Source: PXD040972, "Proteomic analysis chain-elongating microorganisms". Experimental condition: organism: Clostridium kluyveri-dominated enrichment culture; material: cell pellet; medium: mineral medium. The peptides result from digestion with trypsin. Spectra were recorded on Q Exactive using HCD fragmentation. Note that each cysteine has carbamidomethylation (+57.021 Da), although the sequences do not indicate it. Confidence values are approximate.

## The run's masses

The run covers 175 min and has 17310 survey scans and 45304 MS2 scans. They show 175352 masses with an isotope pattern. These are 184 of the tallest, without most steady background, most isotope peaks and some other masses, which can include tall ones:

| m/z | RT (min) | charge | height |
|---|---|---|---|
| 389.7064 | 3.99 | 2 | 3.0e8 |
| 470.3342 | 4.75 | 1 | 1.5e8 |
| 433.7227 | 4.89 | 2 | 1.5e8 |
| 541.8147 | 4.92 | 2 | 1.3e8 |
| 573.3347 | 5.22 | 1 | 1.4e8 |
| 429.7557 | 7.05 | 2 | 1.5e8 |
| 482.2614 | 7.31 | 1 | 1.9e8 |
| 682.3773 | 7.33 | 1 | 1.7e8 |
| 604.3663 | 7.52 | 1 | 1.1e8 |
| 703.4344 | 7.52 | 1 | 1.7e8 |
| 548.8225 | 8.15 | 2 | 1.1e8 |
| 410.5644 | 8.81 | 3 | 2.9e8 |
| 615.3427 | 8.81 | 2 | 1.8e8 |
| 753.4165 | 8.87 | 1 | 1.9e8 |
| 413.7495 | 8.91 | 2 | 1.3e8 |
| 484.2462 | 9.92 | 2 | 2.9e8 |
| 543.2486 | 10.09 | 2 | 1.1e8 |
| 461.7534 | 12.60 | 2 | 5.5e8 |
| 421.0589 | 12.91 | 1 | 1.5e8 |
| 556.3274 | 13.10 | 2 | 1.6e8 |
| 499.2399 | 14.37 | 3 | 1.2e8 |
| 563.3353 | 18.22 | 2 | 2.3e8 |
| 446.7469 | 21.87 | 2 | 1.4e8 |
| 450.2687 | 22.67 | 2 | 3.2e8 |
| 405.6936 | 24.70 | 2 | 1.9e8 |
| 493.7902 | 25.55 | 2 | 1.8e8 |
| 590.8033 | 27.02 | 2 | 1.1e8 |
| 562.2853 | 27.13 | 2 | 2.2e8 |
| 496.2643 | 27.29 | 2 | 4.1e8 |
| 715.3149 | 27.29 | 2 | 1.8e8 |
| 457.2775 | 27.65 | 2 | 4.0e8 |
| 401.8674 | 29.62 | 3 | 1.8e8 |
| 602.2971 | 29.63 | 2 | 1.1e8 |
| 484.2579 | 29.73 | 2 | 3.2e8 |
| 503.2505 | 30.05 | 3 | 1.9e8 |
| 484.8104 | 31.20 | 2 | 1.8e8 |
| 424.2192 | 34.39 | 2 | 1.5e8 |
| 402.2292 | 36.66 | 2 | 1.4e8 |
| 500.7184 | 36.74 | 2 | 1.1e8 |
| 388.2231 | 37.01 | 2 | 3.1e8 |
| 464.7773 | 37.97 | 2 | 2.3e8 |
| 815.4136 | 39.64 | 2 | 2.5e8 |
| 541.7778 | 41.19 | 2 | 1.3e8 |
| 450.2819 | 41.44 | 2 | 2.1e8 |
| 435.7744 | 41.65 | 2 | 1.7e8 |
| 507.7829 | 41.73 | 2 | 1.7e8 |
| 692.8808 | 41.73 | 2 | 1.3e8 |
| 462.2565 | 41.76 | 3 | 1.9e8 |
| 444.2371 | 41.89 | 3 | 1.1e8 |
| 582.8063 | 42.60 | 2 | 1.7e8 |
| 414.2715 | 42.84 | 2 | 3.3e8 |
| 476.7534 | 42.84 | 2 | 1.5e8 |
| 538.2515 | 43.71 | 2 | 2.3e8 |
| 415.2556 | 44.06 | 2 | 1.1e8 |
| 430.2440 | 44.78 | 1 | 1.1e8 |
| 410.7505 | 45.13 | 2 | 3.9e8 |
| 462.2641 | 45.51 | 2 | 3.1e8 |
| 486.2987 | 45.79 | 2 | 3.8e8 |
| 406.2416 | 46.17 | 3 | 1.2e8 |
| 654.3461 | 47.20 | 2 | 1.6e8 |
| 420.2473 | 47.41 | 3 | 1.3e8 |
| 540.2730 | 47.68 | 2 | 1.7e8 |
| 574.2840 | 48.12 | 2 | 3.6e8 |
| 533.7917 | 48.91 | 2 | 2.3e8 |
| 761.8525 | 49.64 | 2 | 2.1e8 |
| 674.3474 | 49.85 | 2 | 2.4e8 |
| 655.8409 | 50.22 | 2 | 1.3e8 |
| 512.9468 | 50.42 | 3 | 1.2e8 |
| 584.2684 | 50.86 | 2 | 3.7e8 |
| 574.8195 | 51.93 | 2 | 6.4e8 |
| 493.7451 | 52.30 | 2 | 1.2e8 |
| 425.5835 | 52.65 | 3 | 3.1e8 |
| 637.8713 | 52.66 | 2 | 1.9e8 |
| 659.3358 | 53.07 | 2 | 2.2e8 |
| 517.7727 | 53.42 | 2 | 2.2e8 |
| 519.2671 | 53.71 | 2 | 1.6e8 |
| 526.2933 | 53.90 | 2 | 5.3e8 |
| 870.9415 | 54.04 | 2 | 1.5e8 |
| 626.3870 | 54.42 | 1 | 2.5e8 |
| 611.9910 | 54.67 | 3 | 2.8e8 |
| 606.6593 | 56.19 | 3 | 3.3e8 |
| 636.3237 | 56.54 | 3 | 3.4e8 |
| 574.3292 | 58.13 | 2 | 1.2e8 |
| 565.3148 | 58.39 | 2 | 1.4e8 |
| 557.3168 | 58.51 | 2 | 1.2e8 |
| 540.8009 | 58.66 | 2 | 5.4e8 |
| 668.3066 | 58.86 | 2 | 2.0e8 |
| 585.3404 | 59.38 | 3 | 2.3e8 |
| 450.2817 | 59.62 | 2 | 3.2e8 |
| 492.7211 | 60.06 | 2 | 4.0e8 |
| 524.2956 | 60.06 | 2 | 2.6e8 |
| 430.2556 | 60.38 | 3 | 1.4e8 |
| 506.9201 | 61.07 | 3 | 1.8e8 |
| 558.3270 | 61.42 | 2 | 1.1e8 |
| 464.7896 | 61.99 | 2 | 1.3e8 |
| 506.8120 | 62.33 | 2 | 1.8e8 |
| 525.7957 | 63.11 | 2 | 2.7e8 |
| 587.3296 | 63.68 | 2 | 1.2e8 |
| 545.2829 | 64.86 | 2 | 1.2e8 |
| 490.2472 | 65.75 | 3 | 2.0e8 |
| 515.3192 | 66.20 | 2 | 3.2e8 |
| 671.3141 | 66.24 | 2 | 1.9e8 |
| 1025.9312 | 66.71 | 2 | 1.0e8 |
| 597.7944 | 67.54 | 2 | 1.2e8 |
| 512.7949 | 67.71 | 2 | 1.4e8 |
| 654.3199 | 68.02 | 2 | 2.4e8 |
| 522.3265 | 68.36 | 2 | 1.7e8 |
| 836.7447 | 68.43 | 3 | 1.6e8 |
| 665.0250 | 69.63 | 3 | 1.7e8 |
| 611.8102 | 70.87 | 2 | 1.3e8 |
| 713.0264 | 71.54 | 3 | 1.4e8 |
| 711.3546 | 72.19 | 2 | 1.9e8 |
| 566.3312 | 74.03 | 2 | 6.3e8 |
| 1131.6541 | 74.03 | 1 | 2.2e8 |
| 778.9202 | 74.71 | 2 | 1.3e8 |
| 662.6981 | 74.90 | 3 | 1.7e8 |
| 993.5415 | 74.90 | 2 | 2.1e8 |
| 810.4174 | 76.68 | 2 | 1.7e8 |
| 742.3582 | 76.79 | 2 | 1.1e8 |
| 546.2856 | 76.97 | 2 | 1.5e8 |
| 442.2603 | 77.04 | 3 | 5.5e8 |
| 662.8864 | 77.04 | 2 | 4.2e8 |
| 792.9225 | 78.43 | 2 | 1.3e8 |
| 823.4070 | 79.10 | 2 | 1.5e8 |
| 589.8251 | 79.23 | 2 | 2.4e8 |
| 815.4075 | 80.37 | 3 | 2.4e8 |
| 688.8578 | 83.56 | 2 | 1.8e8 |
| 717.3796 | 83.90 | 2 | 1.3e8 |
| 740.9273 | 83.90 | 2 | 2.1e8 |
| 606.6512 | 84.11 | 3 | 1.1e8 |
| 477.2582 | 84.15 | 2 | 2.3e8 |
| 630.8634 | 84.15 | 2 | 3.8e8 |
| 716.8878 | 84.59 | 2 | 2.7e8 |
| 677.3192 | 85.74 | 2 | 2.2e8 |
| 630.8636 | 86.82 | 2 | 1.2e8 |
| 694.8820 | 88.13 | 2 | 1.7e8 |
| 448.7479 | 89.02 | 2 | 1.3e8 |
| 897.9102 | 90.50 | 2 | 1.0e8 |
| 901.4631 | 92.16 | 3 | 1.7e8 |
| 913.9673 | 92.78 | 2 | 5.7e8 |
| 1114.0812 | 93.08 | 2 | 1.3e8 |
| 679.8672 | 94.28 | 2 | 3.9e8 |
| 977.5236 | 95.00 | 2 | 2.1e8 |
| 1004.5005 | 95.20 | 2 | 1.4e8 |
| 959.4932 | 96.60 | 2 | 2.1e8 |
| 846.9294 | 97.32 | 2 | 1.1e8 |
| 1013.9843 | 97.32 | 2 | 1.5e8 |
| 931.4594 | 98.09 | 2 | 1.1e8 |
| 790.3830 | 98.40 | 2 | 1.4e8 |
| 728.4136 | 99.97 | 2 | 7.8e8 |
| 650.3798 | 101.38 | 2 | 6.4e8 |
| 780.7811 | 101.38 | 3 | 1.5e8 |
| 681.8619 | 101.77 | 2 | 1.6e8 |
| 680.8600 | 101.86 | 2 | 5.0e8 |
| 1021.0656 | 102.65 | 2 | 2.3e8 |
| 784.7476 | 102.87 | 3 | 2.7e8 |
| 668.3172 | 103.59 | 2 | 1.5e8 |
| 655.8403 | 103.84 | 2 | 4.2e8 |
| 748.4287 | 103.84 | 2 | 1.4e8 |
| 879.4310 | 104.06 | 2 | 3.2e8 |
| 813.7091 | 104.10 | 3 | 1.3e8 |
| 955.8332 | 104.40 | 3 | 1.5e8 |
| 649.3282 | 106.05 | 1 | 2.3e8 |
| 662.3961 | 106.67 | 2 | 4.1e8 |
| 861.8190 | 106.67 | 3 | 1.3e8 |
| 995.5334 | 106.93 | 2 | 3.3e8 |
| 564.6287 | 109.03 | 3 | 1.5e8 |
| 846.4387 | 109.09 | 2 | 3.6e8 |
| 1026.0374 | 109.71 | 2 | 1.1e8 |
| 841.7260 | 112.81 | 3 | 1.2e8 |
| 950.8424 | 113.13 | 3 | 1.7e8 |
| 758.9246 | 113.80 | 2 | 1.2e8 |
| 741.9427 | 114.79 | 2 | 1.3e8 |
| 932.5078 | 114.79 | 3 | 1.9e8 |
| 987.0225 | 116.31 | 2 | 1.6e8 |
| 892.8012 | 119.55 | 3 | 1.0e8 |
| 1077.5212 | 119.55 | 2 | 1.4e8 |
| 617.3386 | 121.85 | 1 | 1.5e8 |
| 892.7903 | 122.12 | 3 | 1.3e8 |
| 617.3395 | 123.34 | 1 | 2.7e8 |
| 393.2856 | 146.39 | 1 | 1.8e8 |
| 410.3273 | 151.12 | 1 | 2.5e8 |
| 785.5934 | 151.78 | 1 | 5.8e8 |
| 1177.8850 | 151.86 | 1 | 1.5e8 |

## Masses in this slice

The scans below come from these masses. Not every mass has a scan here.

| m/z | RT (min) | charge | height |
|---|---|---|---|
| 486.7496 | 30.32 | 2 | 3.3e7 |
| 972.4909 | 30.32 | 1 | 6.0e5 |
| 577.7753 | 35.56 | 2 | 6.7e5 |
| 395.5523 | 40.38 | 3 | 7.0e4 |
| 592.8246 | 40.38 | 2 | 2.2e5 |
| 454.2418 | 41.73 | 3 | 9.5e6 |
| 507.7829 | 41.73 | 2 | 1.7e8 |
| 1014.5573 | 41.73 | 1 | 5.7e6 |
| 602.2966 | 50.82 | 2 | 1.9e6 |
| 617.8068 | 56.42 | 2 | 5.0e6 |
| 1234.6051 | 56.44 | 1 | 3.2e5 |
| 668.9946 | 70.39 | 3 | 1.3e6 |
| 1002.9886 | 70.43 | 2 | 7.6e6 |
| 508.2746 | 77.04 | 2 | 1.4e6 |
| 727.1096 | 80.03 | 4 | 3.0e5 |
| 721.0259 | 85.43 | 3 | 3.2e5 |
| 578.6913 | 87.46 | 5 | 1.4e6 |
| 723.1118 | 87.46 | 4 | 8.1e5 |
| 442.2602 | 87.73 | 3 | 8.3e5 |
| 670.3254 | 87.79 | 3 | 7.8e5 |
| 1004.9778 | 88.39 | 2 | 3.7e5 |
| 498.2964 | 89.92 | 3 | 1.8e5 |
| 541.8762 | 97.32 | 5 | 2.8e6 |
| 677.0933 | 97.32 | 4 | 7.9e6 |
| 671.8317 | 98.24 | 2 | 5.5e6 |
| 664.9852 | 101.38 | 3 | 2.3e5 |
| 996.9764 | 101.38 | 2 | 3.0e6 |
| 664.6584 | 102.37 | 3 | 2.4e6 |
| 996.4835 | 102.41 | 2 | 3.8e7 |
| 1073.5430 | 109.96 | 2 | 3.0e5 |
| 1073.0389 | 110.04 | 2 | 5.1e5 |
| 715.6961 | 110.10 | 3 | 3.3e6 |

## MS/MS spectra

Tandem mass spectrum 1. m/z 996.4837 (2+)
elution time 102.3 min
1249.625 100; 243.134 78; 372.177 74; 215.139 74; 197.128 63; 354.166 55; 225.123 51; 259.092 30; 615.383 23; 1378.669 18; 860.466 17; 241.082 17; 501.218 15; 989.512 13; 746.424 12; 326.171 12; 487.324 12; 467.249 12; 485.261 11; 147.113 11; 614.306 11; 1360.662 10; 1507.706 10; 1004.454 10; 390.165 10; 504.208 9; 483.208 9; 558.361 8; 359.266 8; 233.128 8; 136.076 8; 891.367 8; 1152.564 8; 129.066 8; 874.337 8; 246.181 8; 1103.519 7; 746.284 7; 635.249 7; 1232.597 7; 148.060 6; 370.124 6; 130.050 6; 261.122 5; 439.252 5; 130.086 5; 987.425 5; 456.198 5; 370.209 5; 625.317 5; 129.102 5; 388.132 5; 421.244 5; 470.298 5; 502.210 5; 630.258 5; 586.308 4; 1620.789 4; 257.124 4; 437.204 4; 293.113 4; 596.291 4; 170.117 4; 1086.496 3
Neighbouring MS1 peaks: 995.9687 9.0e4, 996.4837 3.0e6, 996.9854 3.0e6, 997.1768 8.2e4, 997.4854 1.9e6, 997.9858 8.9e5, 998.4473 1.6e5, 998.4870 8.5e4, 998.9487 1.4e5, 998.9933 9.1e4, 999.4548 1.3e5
Rank 1: EIELEEPYENMGAQLVK
Match probability: 0.99
Labelled peaks:
129.066  int. GA
129.102  y1-H2O
130.086  y1-NH3
136.076  imm Y
147.113  y1
215.139  a2
225.123  b2-H2O
233.128  int. PY-CO
241.082  int. EE-H2O
243.134  b2
246.181  y2
257.124  int. GAQ
259.092  int. EE
261.122  int. PY
293.113  int. YE
354.166  b3-H2O
359.266  y3
370.209  int. GAQL
372.177  b3
390.165  int. EPY
467.249  b4-H2O
470.298  y4-NH3
485.261  b4
487.324  y4
501.218  int. ELEE
504.208  int. PYEN
558.361  y5
586.308  a5
596.291  b5-H2O
614.306  b5
615.383  y6
625.317  y11^2
635.249  int. PYENM
746.424  y7
860.466  y8
989.512  y9
1152.564  y10
1232.597  y11-NH3
1249.625  y11
1360.662  y12-H2O
1378.669  y12
1507.706  y13
1620.789  y14

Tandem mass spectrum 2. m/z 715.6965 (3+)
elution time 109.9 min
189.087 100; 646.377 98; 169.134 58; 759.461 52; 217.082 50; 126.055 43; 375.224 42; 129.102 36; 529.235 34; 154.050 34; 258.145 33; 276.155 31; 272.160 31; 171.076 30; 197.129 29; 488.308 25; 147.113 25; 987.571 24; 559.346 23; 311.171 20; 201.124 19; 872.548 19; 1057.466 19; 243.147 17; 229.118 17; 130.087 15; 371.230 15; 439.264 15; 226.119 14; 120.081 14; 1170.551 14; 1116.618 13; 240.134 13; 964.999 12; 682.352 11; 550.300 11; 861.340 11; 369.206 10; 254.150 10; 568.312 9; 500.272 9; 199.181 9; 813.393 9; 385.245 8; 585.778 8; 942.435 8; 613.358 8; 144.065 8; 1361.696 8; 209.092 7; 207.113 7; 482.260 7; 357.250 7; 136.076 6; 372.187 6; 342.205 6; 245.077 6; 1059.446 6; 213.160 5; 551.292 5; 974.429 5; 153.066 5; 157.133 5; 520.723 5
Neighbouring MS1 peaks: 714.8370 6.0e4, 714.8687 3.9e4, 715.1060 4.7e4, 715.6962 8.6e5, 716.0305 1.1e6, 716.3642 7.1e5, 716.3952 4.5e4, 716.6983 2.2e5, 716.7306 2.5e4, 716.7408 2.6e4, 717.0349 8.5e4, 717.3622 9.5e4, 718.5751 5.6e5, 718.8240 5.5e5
Rank 1: SEPVNKENMEDLISAIVEK
Match probability: 0.99
Labelled peaks:
129.102  y1-H2O
130.087  y1-NH3
147.113  y1
169.134  int. PV-CO
189.087  a2
197.129  int. PV
201.124  int. IS
213.160  int. IV
217.082  b2
229.118  int. DL
243.147  int. NK
245.077  int. ED
254.150  int. ISA-H2O
258.145  y2-H2O
272.160  int. ISA
276.155  y2
311.171  int. PVN
342.205  int. DLI
371.230  y7-H2O^2
372.187  int. NKE
375.224  y3
385.245  int. LISA
439.264  int. PVNK
488.308  y4
550.300  y10-NH3^2
559.346  y5
568.312  int. PVNKE
646.377  y6
682.352  int. PVNKEN
759.461  y7
872.548  y8
964.999  y17^2
987.571  y9
1116.618  y10
1361.696  y12

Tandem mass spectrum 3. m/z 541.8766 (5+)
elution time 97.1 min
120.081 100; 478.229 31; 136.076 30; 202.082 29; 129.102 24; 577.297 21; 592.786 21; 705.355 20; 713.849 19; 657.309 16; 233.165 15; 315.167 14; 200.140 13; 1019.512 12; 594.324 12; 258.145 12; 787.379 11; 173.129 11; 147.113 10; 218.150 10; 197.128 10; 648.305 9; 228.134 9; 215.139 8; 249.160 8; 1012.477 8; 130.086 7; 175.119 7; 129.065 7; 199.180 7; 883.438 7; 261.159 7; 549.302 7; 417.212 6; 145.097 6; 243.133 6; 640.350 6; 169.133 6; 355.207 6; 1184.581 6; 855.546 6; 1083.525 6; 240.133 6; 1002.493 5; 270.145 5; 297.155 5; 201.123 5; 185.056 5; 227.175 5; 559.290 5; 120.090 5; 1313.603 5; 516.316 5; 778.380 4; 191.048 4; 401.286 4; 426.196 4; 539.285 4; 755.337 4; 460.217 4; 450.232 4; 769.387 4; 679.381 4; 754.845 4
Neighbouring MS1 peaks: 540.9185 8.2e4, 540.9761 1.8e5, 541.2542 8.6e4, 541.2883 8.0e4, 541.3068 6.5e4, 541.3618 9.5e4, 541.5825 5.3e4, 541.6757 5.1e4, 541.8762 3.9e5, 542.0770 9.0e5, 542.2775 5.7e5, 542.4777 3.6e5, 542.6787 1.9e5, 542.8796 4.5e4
Rank 1: KEGYVQISNIFLETAENEREHAK
Match probability: 0.99
Labelled peaks:
120.081  imm F
129.102  y1-H2O
130.086  y1-NH3
136.076  imm Y
147.113  y1
200.140  y2-H2O
201.123  y2-NH3
202.082  int. SN
215.139  int. LE-CO
218.150  y2
228.134  int. VQ
233.165  int. IF-CO
240.133  b2-H2O
243.133  int. LE
258.145  b2
261.159  int. IF
297.155  b3-H2O
315.167  b3
355.207  y3
450.232  a4
460.217  b4-H2O
478.229  b4
549.302  a5
559.290  b5-H2O
577.297  b5
592.786  y10^2
640.350  y5
648.305  y11-H2O^2
657.309  y11^2
705.355  b6
713.849  y12^2
769.387  y6
778.380  y13-H2O^2
787.379  y13^2
883.438  y7
1002.493  b9-NH3
1012.477  y8
1019.512  b9
1083.525  y9
1313.603  y11

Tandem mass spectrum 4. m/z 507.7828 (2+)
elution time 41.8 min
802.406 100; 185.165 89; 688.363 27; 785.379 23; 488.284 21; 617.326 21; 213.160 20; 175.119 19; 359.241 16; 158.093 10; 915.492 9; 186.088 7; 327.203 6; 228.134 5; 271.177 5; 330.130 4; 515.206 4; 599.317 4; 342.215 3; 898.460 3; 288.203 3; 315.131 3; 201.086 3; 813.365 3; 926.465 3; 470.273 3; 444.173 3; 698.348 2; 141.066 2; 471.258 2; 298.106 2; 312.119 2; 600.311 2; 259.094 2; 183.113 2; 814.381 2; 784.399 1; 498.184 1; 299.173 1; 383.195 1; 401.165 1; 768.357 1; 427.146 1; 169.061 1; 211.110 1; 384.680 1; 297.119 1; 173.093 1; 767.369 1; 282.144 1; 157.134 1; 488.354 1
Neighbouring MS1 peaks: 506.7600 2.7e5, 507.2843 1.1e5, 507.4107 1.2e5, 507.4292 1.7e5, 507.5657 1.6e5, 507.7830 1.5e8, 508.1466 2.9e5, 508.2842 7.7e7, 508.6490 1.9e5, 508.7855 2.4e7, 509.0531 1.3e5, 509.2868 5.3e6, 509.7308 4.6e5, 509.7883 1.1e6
Rank 1: VINAEEALR
Match probability: 0.99
Labelled peaks:
158.093  y1-NH3
173.093  int. AE-CO
175.119  y1
185.165  a2
186.088  int. NA
201.086  int. AE
213.160  b2
228.134  int. IN
259.094  int. EE
271.177  y2-NH3
288.203  y2
297.119  int. NAE-H2O
299.173  int. INA
312.119  int. AEE-H2O
315.131  int. NAE
327.203  b3
330.130  int. AEE
342.215  y3-NH3
359.241  y3
401.165  int. AEEA
444.173  int. NAEE
470.273  y4-H2O
471.258  y4-NH3
488.284  y4
599.317  y5-H2O
617.326  y5
688.363  y6
784.399  y7-H2O
785.379  y7-NH3
802.406  y7
898.460  y8-NH3
915.492  y8

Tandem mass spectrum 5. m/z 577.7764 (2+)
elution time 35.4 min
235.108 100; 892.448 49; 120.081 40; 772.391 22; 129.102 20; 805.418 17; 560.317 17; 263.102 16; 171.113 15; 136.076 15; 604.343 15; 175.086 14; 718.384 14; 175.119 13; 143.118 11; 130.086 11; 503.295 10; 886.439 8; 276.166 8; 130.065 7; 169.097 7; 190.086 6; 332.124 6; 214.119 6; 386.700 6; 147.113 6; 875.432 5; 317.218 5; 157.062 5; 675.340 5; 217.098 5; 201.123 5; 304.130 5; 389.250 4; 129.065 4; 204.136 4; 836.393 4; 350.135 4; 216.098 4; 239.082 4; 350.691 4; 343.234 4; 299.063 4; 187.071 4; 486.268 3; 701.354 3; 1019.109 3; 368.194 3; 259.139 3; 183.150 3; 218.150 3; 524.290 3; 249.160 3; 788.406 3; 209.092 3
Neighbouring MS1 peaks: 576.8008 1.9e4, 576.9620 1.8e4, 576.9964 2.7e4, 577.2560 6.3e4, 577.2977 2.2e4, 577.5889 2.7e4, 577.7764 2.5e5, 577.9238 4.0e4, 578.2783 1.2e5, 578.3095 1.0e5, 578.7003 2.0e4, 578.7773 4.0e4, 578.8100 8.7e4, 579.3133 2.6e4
Rank 1: DFSSNTNITR
Match probability: 0.99
Labelled peaks:
120.081  imm F
175.119  y1
216.098  int. NT
235.108  a2
259.139  y2-NH3
263.102  b2
276.166  y2
332.124  b3-H2O
350.135  b3
350.691  y6-H2O^2
389.250  y3
486.268  y4-NH3
503.295  y4
604.343  y5
701.354  y6-NH3
718.384  y6
805.418  y7
875.432  y8-NH3
892.448  y8

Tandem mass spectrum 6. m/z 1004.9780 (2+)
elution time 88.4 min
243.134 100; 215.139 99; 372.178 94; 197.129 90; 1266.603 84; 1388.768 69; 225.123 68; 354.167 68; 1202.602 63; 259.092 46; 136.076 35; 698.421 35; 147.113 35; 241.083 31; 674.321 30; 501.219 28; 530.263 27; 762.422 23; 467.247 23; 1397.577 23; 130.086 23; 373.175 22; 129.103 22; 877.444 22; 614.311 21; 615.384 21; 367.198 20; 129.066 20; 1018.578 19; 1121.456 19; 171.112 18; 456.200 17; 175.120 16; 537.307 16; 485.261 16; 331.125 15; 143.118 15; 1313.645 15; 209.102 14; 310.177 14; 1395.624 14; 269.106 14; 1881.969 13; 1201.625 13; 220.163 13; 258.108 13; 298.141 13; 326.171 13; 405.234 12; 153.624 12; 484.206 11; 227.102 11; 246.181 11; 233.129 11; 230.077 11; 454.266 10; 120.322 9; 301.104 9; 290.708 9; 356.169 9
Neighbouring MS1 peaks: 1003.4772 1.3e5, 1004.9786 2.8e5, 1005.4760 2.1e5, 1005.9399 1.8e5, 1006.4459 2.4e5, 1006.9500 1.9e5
Relative to scan 1, the neutral mass is about 16.99 Da heavier. The peaks in common include scan 1's b2, b3, b4, y1, y2 and y6. Shifted by that mass: that scan's y8 to 877.444, y11 to 1266.603.
Rank 1: EIELEEPYEN[Deamidated]M[Oxidation]GAQLVK
Match probability: 0.99
Labelled peaks:
129.066  int. GA
129.103  y1-H2O
130.086  y1-NH3
136.076  imm Y
147.113  y1
215.139  a2
225.123  b2-H2O
227.102  int. EP
241.083  int. EE-H2O
243.134  b2
246.181  y2
259.092  int. EE
354.167  b3-H2O
372.178  b3
467.247  b4-H2O
485.261  b4
501.219  int. ELEE
615.384  y6
698.421  y7-CH4SO
762.422  y7
877.444  y8
1202.602  y11-CH4SO
1266.603  y11

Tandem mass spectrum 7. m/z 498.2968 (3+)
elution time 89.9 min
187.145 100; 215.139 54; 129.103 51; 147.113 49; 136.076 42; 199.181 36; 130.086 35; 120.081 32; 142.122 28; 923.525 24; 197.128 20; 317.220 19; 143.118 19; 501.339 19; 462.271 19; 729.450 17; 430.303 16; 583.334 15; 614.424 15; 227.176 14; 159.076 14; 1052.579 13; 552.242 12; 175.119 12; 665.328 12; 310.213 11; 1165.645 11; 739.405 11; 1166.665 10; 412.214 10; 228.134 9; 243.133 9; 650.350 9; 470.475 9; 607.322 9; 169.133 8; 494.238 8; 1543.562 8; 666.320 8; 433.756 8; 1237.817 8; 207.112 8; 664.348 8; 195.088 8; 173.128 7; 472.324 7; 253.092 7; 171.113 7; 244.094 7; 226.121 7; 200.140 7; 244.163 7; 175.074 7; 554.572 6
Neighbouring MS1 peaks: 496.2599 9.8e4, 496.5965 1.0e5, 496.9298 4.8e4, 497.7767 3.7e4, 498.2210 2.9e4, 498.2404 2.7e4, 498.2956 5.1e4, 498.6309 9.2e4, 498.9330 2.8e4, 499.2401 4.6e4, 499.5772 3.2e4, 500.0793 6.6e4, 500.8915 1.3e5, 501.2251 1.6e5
Rank 1: ITILEGHDIALGIK
Match probability: 0.99
Labelled peaks:
129.103  y1-H2O
130.086  y1-NH3
143.118  int. LG-CO
147.113  y1
171.113  int. LG
187.145  a2
195.088  int. GH
197.128  b2-H2O
199.181  int. IL-CO
215.139  b2
227.176  int. IL
243.133  int. LE
253.092  int. HD
310.213  b3-H2O
317.220  y3
430.303  y4
433.756  y8^2
462.271  y9^2
501.339  y5
583.334  y11^2
614.424  y6
729.450  y7
923.525  y9
1052.579  y10

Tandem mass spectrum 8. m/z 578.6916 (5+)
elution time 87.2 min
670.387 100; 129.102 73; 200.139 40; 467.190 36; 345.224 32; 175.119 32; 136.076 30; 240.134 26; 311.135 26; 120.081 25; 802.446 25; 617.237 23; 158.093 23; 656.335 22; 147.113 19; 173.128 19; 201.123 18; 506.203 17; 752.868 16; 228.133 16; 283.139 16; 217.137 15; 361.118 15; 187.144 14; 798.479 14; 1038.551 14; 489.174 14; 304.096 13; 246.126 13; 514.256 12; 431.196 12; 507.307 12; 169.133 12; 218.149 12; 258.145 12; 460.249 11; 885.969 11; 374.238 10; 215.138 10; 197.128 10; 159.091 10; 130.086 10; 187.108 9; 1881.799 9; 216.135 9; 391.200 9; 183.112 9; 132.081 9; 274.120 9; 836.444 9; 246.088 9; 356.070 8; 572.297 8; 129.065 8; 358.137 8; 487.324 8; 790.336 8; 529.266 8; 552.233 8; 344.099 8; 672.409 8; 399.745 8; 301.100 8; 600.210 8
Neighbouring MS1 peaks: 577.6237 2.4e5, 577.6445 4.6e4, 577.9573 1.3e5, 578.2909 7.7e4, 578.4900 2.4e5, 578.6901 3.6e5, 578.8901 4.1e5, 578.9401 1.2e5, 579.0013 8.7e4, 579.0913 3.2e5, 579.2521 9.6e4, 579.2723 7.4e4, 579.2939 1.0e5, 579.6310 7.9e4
Rank 1: MNDQQLGSLMGDIKDNDSKKPIDVAR selected as M+1
Match probability: 0.90
Labelled peaks:
158.093  y1-NH3
175.119  y1
240.134  int. LGS-H2O
246.088  b2
258.145  int. LGS
304.096  int. MGD
345.224  y3
358.137  int. NDQ
361.118  b3
399.745  y7^2
460.249  y4
489.174  b4
507.307  y9^2
600.210  b5-NH3
617.237  b5
670.387  y6
798.479  y7
885.969  y16^2

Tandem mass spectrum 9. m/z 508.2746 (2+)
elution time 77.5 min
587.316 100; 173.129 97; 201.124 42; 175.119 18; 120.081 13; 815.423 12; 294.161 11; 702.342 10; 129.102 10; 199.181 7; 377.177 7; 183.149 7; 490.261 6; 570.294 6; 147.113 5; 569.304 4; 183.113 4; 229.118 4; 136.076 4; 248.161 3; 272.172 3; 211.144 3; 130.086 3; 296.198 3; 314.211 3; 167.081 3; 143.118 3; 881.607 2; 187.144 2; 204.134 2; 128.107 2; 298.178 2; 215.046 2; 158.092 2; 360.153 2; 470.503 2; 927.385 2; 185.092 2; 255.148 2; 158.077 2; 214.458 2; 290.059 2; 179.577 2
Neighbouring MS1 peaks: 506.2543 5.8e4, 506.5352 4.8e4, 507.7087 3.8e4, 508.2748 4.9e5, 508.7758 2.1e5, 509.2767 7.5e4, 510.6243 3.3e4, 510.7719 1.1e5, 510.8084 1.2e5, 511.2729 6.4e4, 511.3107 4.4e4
Rank 1: SLLDPLSDR
Match probability: 0.99
Labelled peaks:
158.092  y1-NH3
173.129  a2
175.119  y1
183.113  b2-H2O
183.149  int. PL-CO
201.124  b2
211.144  int. PL
229.118  int. LD
294.161  y5^2
296.198  b3-H2O
298.178  int. PLS
314.211  b3
360.153  y3-NH3
377.177  y3
490.261  y4
569.304  y5-H2O
570.294  y5-NH3
587.316  y5
702.342  y6
815.423  y7

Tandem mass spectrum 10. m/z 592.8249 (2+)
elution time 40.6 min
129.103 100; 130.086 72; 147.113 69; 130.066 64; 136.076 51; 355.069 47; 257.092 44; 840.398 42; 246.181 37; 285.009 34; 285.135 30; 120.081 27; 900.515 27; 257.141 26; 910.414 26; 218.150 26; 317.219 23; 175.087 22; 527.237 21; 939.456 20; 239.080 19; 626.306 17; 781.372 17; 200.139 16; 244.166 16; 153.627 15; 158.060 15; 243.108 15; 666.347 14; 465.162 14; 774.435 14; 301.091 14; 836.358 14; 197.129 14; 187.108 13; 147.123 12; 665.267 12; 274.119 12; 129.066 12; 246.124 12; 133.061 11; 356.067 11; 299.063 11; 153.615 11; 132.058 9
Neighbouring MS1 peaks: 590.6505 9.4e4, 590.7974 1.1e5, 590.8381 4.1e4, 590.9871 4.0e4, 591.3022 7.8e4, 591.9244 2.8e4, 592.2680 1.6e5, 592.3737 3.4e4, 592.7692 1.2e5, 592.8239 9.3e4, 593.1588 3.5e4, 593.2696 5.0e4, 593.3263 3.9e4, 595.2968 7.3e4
Rank 1: HFNQVVDVVK
Match probability: 0.99
Labelled peaks:
120.081  imm F
129.103  y1-H2O
130.086  y1-NH3
147.113  y1
246.181  y2
257.141  a2
285.135  b2
527.237  b4
626.306  b5
840.398  b7
900.515  y8

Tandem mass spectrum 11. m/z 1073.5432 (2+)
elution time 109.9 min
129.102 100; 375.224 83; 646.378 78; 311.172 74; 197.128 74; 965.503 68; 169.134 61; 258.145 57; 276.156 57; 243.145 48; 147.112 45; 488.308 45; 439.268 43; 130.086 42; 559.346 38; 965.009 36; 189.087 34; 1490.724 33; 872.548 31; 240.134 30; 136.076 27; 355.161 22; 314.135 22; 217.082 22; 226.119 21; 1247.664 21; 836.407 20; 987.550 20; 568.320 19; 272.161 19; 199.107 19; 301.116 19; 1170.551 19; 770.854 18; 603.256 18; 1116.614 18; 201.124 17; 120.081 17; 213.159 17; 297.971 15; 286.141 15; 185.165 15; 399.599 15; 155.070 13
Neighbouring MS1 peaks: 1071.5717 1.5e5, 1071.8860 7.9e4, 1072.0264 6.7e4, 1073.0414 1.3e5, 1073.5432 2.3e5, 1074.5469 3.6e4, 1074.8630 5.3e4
Rank 1: SEPVNKENMEDLISAIVEK selected as M+1
Match probability: 0.98
Labelled peaks:
129.102  y1-H2O
130.086  y1-NH3
147.112  y1
169.134  int. PV-CO
185.165  int. IV-CO
189.087  a2
197.128  int. PV
201.124  int. IS
213.159  int. IV
217.082  b2
243.145  int. NK
258.145  y2-H2O
272.161  int. ISA
276.156  y2
286.141  a3
311.172  int. PVN
314.135  b3
375.224  y3
439.268  int. PVNK
488.308  y4
559.346  y5
646.378  y6
872.548  y8
965.009  y17^2
965.503  y17^2 M+1
1116.614  y10
1247.664  y11
1490.724  y13

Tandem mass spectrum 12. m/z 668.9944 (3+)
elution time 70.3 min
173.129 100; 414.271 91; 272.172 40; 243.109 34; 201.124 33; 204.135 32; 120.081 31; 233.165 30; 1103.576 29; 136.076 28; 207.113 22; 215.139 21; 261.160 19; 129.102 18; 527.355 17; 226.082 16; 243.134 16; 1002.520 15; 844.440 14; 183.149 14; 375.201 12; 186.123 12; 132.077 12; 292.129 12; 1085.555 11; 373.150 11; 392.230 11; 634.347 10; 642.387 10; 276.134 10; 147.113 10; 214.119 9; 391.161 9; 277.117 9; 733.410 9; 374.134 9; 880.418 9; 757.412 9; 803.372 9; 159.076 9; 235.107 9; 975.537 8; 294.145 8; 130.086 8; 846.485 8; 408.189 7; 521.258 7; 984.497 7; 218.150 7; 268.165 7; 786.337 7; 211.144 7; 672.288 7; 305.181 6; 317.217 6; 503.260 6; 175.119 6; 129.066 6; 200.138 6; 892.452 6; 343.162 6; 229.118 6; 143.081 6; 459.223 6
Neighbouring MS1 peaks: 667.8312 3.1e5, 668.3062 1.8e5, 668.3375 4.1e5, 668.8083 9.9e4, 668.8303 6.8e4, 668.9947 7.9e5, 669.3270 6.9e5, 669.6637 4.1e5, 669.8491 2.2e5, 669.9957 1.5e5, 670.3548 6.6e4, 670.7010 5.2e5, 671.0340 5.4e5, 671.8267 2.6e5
Rank 1: SLENSGTNVTGTSDDLPIGK
Match probability: 0.99
Labelled peaks:
129.102  y1-H2O
130.086  y1-NH3
147.113  y1
159.076  int. GT
173.129  a2
183.149  int. LP-CO
186.123  y2-H2O
201.124  b2
204.135  y2
211.144  int. LP
214.119  int. NV
215.139  int. LE-CO
229.118  int. DL
243.134  int. LE
268.165  int. PIG
317.217  y3
414.271  y4
527.355  y5
642.387  y6
672.288  b7-NH3
757.412  y7
786.337  b8-NH3
844.440  y8
984.497  y10-H2O
1002.520  y10
1085.555  y11-H2O

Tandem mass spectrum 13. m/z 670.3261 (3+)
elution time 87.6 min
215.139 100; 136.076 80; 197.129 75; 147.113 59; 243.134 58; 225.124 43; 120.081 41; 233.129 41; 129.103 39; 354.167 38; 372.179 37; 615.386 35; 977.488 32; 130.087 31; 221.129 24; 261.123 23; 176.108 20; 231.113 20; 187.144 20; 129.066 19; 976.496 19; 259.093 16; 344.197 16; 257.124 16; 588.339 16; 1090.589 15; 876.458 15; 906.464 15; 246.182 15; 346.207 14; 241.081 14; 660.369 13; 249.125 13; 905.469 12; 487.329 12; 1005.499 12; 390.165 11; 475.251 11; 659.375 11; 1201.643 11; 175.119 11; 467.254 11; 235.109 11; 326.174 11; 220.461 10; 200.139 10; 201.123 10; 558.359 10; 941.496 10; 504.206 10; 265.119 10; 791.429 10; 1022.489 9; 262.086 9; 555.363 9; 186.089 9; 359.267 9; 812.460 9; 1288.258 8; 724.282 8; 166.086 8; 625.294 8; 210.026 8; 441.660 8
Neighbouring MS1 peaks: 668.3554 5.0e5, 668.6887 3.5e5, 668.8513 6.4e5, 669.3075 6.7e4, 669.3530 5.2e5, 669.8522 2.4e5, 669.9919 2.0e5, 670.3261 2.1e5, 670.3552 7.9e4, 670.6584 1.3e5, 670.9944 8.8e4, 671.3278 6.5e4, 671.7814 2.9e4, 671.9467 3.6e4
Rank 1: EIELEEPYENM[Oxidation]GAQLVK selected as M+1
Match probability: 0.99
Labelled peaks:
129.066  int. GA
129.103  y1-H2O
130.087  y1-NH3
136.076  imm Y
147.113  y1
215.139  a2
225.124  b2-H2O
233.129  int. PY-CO
241.081  int. EE-H2O
243.134  b2
246.182  y2
257.124  int. GAQ
259.093  int. EE
261.123  int. PY
262.086  int. NM[Oxidation]
354.167  b3-H2O
359.267  y3
372.179  b3
390.165  int. EPY
467.254  b4-H2O
487.329  y4
504.206  int. PYEN
558.359  y5
615.386  y6
812.460  y8-CH4SO
876.458  y8
1005.499  y9

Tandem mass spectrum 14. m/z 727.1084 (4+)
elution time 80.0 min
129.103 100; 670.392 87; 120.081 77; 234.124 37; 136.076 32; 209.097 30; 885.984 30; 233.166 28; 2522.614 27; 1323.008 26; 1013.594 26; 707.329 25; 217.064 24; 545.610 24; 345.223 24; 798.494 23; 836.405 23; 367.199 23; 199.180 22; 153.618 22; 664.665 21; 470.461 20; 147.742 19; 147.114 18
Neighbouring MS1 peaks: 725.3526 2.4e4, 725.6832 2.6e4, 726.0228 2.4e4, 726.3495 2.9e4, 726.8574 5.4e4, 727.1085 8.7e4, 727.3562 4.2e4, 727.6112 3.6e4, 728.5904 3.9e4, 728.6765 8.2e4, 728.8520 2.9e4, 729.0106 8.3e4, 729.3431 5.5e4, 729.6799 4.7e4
Rank 1: M[Oxidation]NDQQLGSLMGDIKDNDSKKPIDVAR selected as M+1
Match probability: 0.25
Other possibilities: MNDQQLGSLM[Oxidation]GDIKDNDSKKPIDVAR selected as M+1 (prob. 0.20); M[Oxidation]N[Deamidated]DQQLGSLMGDIKDNDSKKPIDVAR (prob. 0.05)
Labelled peaks (first sequence):
345.223  y3
670.392  y6
798.494  y7
885.984  y16^2
1013.594  y9

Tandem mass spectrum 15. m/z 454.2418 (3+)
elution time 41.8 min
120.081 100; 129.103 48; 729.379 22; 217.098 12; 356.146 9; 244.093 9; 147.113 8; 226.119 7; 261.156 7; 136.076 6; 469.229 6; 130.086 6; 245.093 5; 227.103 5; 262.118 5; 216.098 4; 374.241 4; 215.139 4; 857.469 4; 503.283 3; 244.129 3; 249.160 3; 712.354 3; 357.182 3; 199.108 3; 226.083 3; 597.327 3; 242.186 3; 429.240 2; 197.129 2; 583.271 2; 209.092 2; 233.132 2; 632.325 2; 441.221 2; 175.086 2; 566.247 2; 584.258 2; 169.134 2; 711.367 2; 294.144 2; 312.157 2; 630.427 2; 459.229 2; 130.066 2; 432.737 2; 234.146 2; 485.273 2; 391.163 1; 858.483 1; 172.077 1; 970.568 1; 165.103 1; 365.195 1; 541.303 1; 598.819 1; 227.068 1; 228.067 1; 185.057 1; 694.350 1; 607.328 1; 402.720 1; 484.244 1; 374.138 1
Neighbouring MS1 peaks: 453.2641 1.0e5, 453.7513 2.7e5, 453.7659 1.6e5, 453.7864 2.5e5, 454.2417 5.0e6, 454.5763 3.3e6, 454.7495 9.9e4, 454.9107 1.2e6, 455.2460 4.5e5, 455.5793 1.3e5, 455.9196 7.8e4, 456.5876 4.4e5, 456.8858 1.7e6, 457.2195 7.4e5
Rank 1: FNEIKPEELNK
Match probability: 0.99
Labelled peaks:
120.081  imm F
129.103  y1-H2O
130.086  y1-NH3
147.113  y1
199.108  int. PE-CO
209.092  int. PE-H2O
216.098  int. NE-CO
226.083  int. NE-H2O
227.103  int. PE
242.186  int. IK
244.093  int. NE
244.129  y2-NH3
245.093  b2-NH3
261.156  y2
262.118  b2
356.146  int. PEE
365.195  b6^2
374.138  b3-NH3
374.241  y3
391.163  b3
429.240  y7^2
469.229  int. PEEL
484.244  int. KPEE
485.273  y4-H2O
503.283  y4
541.303  y9-H2O^2
583.271  int. PEELN
598.819  y10-NH3^2
607.328  y10^2
632.325  y5
711.367  y6-H2O
712.354  b6-NH3
857.469  y7
970.568  y8

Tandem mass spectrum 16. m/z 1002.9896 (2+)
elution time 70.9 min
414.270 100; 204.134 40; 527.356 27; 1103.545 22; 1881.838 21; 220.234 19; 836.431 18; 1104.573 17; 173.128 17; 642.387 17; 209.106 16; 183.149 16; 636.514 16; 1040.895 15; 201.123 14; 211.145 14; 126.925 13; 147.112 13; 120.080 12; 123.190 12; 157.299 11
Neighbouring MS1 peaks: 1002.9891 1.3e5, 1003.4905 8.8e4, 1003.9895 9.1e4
The same neutral mass as scan 12, at another charge. The peaks in common include that scan's b2, y1, y2, y4, y5 and y6.
Rank 1: SLENSGTNVTGTSDDLPIGK
Match probability: 0.90
Labelled peaks:
147.112  y1
173.128  a2
183.149  int. LP-CO
201.123  b2
204.134  y2
211.145  int. LP
414.270  y4
527.356  y5
642.387  y6
1103.545  y11

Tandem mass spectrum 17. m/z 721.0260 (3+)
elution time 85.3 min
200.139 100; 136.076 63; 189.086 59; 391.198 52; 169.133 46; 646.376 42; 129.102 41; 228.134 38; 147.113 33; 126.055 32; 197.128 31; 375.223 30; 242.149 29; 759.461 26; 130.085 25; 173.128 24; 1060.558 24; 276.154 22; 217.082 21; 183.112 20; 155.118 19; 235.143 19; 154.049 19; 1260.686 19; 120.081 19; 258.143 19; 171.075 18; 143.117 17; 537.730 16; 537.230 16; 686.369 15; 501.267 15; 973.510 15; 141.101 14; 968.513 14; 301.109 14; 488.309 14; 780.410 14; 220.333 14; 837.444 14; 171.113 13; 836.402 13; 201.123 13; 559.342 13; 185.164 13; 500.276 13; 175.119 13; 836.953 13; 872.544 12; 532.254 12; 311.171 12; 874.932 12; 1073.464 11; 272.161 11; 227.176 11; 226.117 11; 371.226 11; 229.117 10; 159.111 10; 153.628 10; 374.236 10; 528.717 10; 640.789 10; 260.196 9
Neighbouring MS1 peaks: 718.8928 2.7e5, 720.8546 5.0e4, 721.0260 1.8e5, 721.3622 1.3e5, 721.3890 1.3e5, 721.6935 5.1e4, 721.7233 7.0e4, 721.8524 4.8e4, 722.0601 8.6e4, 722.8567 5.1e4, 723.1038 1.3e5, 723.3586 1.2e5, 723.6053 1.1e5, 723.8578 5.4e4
Relative to scan 2, this peptide measures about 15.99 Da heavier. The peaks in common include scan 2's y1, y2, y3, y4, y5, y6, y7 and y8.
Rank 1: SEPVNKENM[Oxidation]EDLISAIVEK
Match probability: 0.99
Labelled peaks:
129.102  y1-H2O
130.085  y1-NH3
147.113  y1
189.086  a2
217.082  b2
258.143  y2-H2O
272.161  int. ISA
276.154  y2
311.171  int. PVN
371.226  y7-H2O^2
375.223  y3
488.309  y4
559.342  y5
646.376  y6
759.461  y7
872.544  y8
874.932  y15^2

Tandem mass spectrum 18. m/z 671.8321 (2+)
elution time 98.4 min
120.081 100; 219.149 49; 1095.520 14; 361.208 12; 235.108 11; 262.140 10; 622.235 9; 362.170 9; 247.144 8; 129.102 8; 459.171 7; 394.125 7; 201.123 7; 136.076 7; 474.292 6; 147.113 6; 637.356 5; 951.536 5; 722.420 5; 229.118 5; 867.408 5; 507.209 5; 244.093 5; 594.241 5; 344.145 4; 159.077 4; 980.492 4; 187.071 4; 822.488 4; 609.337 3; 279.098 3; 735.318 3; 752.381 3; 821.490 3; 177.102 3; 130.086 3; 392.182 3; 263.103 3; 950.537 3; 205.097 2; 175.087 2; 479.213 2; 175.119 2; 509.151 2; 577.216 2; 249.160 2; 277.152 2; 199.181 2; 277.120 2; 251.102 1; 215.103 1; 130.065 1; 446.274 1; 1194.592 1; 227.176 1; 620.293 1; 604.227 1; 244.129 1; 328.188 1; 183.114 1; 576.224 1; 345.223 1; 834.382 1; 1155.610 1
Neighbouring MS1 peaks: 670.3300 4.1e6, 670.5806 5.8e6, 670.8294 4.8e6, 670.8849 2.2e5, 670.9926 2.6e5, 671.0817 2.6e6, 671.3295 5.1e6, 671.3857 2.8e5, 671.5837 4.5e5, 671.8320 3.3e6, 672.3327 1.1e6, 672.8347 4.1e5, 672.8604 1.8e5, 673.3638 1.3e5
Rank 1: FVDLDDYIVDK selected as M+1
Match probability: 0.99
Labelled peaks:
120.081  imm F
129.102  y1-H2O
130.086  y1-NH3
136.076  imm Y
147.113  y1
201.123  int. DL-CO
215.103  int. VD
219.149  a2
229.118  int. DL
244.129  y2-H2O
247.144  b2
249.160  int. YI-CO
251.102  int. DY-CO
262.140  y2
277.152  int. YI
279.098  int. DY
328.188  int. VDL
344.145  int. DLD
361.208  y3
362.170  b3
392.182  int. DYI
394.125  int. DDY
459.171  int. DLDD
474.292  y4
507.209  int. LDDY
637.356  y5
752.381  y6
867.408  y7
980.492  y8
1095.520  y9
1194.592  y10

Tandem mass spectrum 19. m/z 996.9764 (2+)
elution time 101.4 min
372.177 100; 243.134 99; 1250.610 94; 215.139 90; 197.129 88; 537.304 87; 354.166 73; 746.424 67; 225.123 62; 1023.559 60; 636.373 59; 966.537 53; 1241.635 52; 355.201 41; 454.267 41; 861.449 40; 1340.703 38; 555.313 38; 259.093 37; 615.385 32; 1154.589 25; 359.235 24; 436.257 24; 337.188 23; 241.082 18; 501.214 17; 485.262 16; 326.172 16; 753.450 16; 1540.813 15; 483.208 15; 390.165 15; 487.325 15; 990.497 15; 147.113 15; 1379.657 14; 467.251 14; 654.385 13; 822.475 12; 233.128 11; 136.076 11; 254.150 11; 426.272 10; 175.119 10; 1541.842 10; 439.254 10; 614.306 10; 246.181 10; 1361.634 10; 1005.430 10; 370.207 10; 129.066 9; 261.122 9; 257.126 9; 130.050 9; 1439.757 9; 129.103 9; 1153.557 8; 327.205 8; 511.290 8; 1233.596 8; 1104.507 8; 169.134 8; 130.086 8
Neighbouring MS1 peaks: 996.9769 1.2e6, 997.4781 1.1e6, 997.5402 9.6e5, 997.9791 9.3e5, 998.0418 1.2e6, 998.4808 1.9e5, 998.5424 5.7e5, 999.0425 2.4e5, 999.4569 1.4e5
Compared with scan 1, the neutral mass is about 0.99 Da heavier. The peaks in common include that scan's b3, b4, b5, y1, y2, y4, y6 and y7. Shifted by that mass: scan 1's y8 to 861.449, y9 to 990.497, y10 to 1153.557, y11 to 1250.610, y12 to 1379.657.
Rank 1: EIELEEPYEN[Deamidated]MGAQLVK
Match probability: 0.99
Labelled peaks:
129.066  int. GA
129.103  y1-H2O
130.086  y1-NH3
136.076  imm Y
147.113  y1
215.139  a2
225.123  b2-H2O
233.128  int. PY-CO
241.082  int. EE-H2O
243.134  b2
246.181  y2
257.126  int. GAQ
259.093  int. EE
261.122  int. PY
354.166  b3-H2O
370.207  int. GAQL
372.177  b3
390.165  int. EPY
467.251  b4-H2O
485.262  b4
487.325  y4
614.306  b5
615.385  y6
746.424  y7
861.449  y8
990.497  y9
1153.557  y10
1250.610  y11
1361.634  y12-H2O
1379.657  y12

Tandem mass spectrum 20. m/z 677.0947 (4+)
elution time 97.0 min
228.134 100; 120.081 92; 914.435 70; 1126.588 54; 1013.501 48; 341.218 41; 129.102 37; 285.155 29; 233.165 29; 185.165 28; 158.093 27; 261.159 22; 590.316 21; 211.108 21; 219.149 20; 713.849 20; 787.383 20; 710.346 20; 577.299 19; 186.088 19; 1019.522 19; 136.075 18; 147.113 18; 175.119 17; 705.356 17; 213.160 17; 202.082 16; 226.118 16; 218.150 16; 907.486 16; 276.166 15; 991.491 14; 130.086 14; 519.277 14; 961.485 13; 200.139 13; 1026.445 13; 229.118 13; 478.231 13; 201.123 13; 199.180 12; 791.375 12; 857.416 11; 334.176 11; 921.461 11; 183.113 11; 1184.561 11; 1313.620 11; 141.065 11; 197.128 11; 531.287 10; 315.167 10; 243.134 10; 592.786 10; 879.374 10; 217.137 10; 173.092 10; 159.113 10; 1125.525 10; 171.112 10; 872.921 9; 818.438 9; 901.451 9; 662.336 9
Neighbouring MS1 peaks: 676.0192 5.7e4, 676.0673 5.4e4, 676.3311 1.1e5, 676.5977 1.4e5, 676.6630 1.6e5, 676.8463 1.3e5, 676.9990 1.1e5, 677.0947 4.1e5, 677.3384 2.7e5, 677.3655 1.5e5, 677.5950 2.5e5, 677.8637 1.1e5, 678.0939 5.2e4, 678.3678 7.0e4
Same neutral mass as scan 3, at another charge and at about the same time. Shared peaks include scan 3's b6, b9, y1, y2, y10^2, y11, y12^2 and y13^2.
Rank 1: KEGYVQISNIFLETAENEREHAK
Match probability: 0.99
Labelled peaks:
120.081  imm F
129.102  y1-H2O
130.086  y1-NH3
136.075  imm Y
147.113  y1
200.139  y2-H2O
201.123  y2-NH3
218.150  y2
315.167  b3
341.218  int. VQI
478.231  b4
577.299  b5
592.786  y10^2
705.356  b6
713.849  y12^2
787.383  y13^2
818.438  b7
1019.522  b9
1184.561  y10
1313.620  y11

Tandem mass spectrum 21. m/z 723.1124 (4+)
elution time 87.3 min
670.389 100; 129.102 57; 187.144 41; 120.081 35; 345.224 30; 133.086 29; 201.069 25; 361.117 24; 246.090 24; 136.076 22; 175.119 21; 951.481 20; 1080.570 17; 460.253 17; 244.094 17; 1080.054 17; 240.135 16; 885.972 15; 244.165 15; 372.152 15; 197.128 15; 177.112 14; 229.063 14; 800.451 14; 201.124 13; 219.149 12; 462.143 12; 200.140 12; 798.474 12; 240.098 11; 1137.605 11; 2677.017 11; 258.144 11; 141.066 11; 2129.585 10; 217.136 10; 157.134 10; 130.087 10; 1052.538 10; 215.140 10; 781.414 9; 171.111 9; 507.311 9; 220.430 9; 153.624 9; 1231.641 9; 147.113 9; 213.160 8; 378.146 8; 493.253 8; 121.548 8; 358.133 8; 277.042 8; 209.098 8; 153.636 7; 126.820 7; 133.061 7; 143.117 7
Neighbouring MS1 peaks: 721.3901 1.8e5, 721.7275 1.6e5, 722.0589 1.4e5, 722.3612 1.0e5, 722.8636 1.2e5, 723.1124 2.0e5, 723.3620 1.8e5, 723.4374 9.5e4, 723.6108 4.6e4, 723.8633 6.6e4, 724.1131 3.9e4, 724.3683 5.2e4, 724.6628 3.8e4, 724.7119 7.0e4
Rank 1: MNDQQLGSLMGDIKDNDSKKPIDVAR selected as M+1
Match probability: 0.90
Labelled peaks:
175.119  y1
229.063  b2-NH3
240.135  int. LGS-H2O
246.090  b2
258.144  int. LGS
345.224  y3
358.133  int. NDQ
361.117  b3
372.152  int. DQQ
460.253  y4
507.311  y9^2
670.389  y6
798.474  y7
885.972  y16^2
951.481  y17^2
1080.054  y20^2

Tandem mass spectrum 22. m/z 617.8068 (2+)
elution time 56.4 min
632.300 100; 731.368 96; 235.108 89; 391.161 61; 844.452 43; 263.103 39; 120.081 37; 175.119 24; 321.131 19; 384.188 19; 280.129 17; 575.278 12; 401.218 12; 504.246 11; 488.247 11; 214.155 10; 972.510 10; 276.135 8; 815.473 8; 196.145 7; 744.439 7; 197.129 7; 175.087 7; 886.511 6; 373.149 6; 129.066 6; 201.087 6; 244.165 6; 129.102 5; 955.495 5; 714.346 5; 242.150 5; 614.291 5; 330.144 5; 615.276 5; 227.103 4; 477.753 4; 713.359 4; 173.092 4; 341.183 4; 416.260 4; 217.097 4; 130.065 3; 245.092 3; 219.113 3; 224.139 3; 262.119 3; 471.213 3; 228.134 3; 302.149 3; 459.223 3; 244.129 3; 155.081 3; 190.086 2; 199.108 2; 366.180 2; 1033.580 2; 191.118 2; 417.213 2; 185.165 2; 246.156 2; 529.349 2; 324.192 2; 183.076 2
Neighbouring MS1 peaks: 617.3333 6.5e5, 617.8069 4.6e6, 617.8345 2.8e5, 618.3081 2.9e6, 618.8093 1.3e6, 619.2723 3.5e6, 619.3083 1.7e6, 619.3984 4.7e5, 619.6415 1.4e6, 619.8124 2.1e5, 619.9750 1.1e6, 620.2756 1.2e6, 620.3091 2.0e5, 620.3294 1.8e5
Rank 1: DFQIVGSSPER
Match probability: 0.99
Labelled peaks:
120.081  imm F
175.119  y1
199.108  int. PE-CO
214.155  int. QI-CO
227.103  int. PE
235.108  a2
242.150  int. QI
244.129  int. VGS
245.092  b2-H2O
263.103  b2
276.135  int. FQ
373.149  b3-H2O
384.188  y3-NH3
391.161  b3
401.218  y3
477.753  y9-H2O^2
488.247  y4
504.246  b4
575.278  y5
614.291  y6-H2O
615.276  y6-NH3
632.300  y6
713.359  y7-H2O
714.346  y7-NH3
731.368  y7
844.452  y8
972.510  y9

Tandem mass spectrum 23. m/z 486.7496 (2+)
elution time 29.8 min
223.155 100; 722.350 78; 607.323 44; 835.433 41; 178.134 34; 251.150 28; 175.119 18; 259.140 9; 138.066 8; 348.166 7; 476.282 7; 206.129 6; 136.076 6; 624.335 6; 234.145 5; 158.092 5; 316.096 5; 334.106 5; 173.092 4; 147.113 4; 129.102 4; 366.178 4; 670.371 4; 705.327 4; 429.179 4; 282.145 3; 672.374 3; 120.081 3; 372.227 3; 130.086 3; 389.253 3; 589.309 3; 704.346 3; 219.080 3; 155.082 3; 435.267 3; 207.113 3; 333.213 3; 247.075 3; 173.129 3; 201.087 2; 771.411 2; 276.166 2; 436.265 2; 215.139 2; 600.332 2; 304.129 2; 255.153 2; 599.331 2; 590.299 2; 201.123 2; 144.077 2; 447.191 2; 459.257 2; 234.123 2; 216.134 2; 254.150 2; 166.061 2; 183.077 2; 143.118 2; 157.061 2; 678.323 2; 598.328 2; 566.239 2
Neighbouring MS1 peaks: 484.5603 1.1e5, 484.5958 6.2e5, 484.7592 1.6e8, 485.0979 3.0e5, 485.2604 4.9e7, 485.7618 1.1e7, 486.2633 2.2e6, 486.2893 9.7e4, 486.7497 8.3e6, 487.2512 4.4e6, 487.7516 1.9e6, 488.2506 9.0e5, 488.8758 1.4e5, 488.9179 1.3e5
Rank 1: HIDMSLTR
Match probability: 0.99
Labelled peaks:
158.092  y1-NH3
173.129  int. SL-CO
175.119  y1
201.123  int. SL
215.139  int. LT
219.080  int. MS
223.155  a2
247.075  int. DM
251.150  b2
259.140  y2-NH3
276.166  y2
316.096  int. DMS-H2O
334.106  int. DMS
348.166  b3-H2O
366.178  b3
372.227  y3-NH3
389.253  y3
447.191  int. IDMS
459.257  y4-NH3
476.282  y4
566.239  b5-H2O
589.309  y5-H2O
590.299  y5-NH3
607.323  y5
704.346  y6-H2O
705.327  y6-NH3
722.350  y6
835.433  y7

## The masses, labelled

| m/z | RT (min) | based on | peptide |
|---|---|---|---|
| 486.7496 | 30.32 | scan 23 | HIDMSLTR |
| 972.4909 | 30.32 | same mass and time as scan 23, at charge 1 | HIDMSLTR |
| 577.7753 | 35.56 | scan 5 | DFSSNTNITR |
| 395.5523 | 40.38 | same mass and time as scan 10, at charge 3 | HFNQVVDVVK |
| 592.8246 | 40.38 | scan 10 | HFNQVVDVVK |
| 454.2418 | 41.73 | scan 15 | FNEIKPEELNK |
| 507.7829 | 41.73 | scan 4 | VINAEEALR |
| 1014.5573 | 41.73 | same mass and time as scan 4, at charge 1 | VINAEEALR |
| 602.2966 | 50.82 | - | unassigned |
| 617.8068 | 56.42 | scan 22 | DFQIVGSSPER |
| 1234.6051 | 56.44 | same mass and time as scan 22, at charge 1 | DFQIVGSSPER |
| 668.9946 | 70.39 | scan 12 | SLENSGTNVTGTSDDLPIGK |
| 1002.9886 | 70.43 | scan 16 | SLENSGTNVTGTSDDLPIGK |
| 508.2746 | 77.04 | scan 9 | SLLDPLSDR |
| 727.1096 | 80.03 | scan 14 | M[Oxidation]NDQQLGSLMGDIKDNDSKKPIDVAR selected as M+1 (only a guess) |
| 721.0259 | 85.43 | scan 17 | SEPVNKENM[Oxidation]EDLISAIVEK |
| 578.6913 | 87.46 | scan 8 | MNDQQLGSLMGDIKDNDSKKPIDVAR selected as M+1 |
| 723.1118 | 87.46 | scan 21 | MNDQQLGSLMGDIKDNDSKKPIDVAR selected as M+1 |
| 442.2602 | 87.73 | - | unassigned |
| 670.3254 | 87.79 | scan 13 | EIELEEPYENM[Oxidation]GAQLVK selected as M+1 |
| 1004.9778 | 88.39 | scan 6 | EIELEEPYEN[Deamidated]M[Oxidation]GAQLVK |
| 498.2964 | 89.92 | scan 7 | ITILEGHDIALGIK |
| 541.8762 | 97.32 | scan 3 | KEGYVQISNIFLETAENEREHAK |
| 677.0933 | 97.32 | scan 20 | KEGYVQISNIFLETAENEREHAK |
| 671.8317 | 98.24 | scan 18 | FVDLDDYIVDK selected as M+1 |
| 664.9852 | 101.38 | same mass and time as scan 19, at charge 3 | EIELEEPYEN[Deamidated]MGAQLVK |
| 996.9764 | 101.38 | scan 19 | EIELEEPYEN[Deamidated]MGAQLVK |
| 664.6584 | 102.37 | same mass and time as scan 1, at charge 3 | EIELEEPYENMGAQLVK |
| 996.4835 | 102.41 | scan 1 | EIELEEPYENMGAQLVK |
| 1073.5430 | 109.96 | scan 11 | SEPVNKENMEDLISAIVEK selected as M+1 |
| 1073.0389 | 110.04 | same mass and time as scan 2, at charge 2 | SEPVNKENMEDLISAIVEK |
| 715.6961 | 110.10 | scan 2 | SEPVNKENMEDLISAIVEK |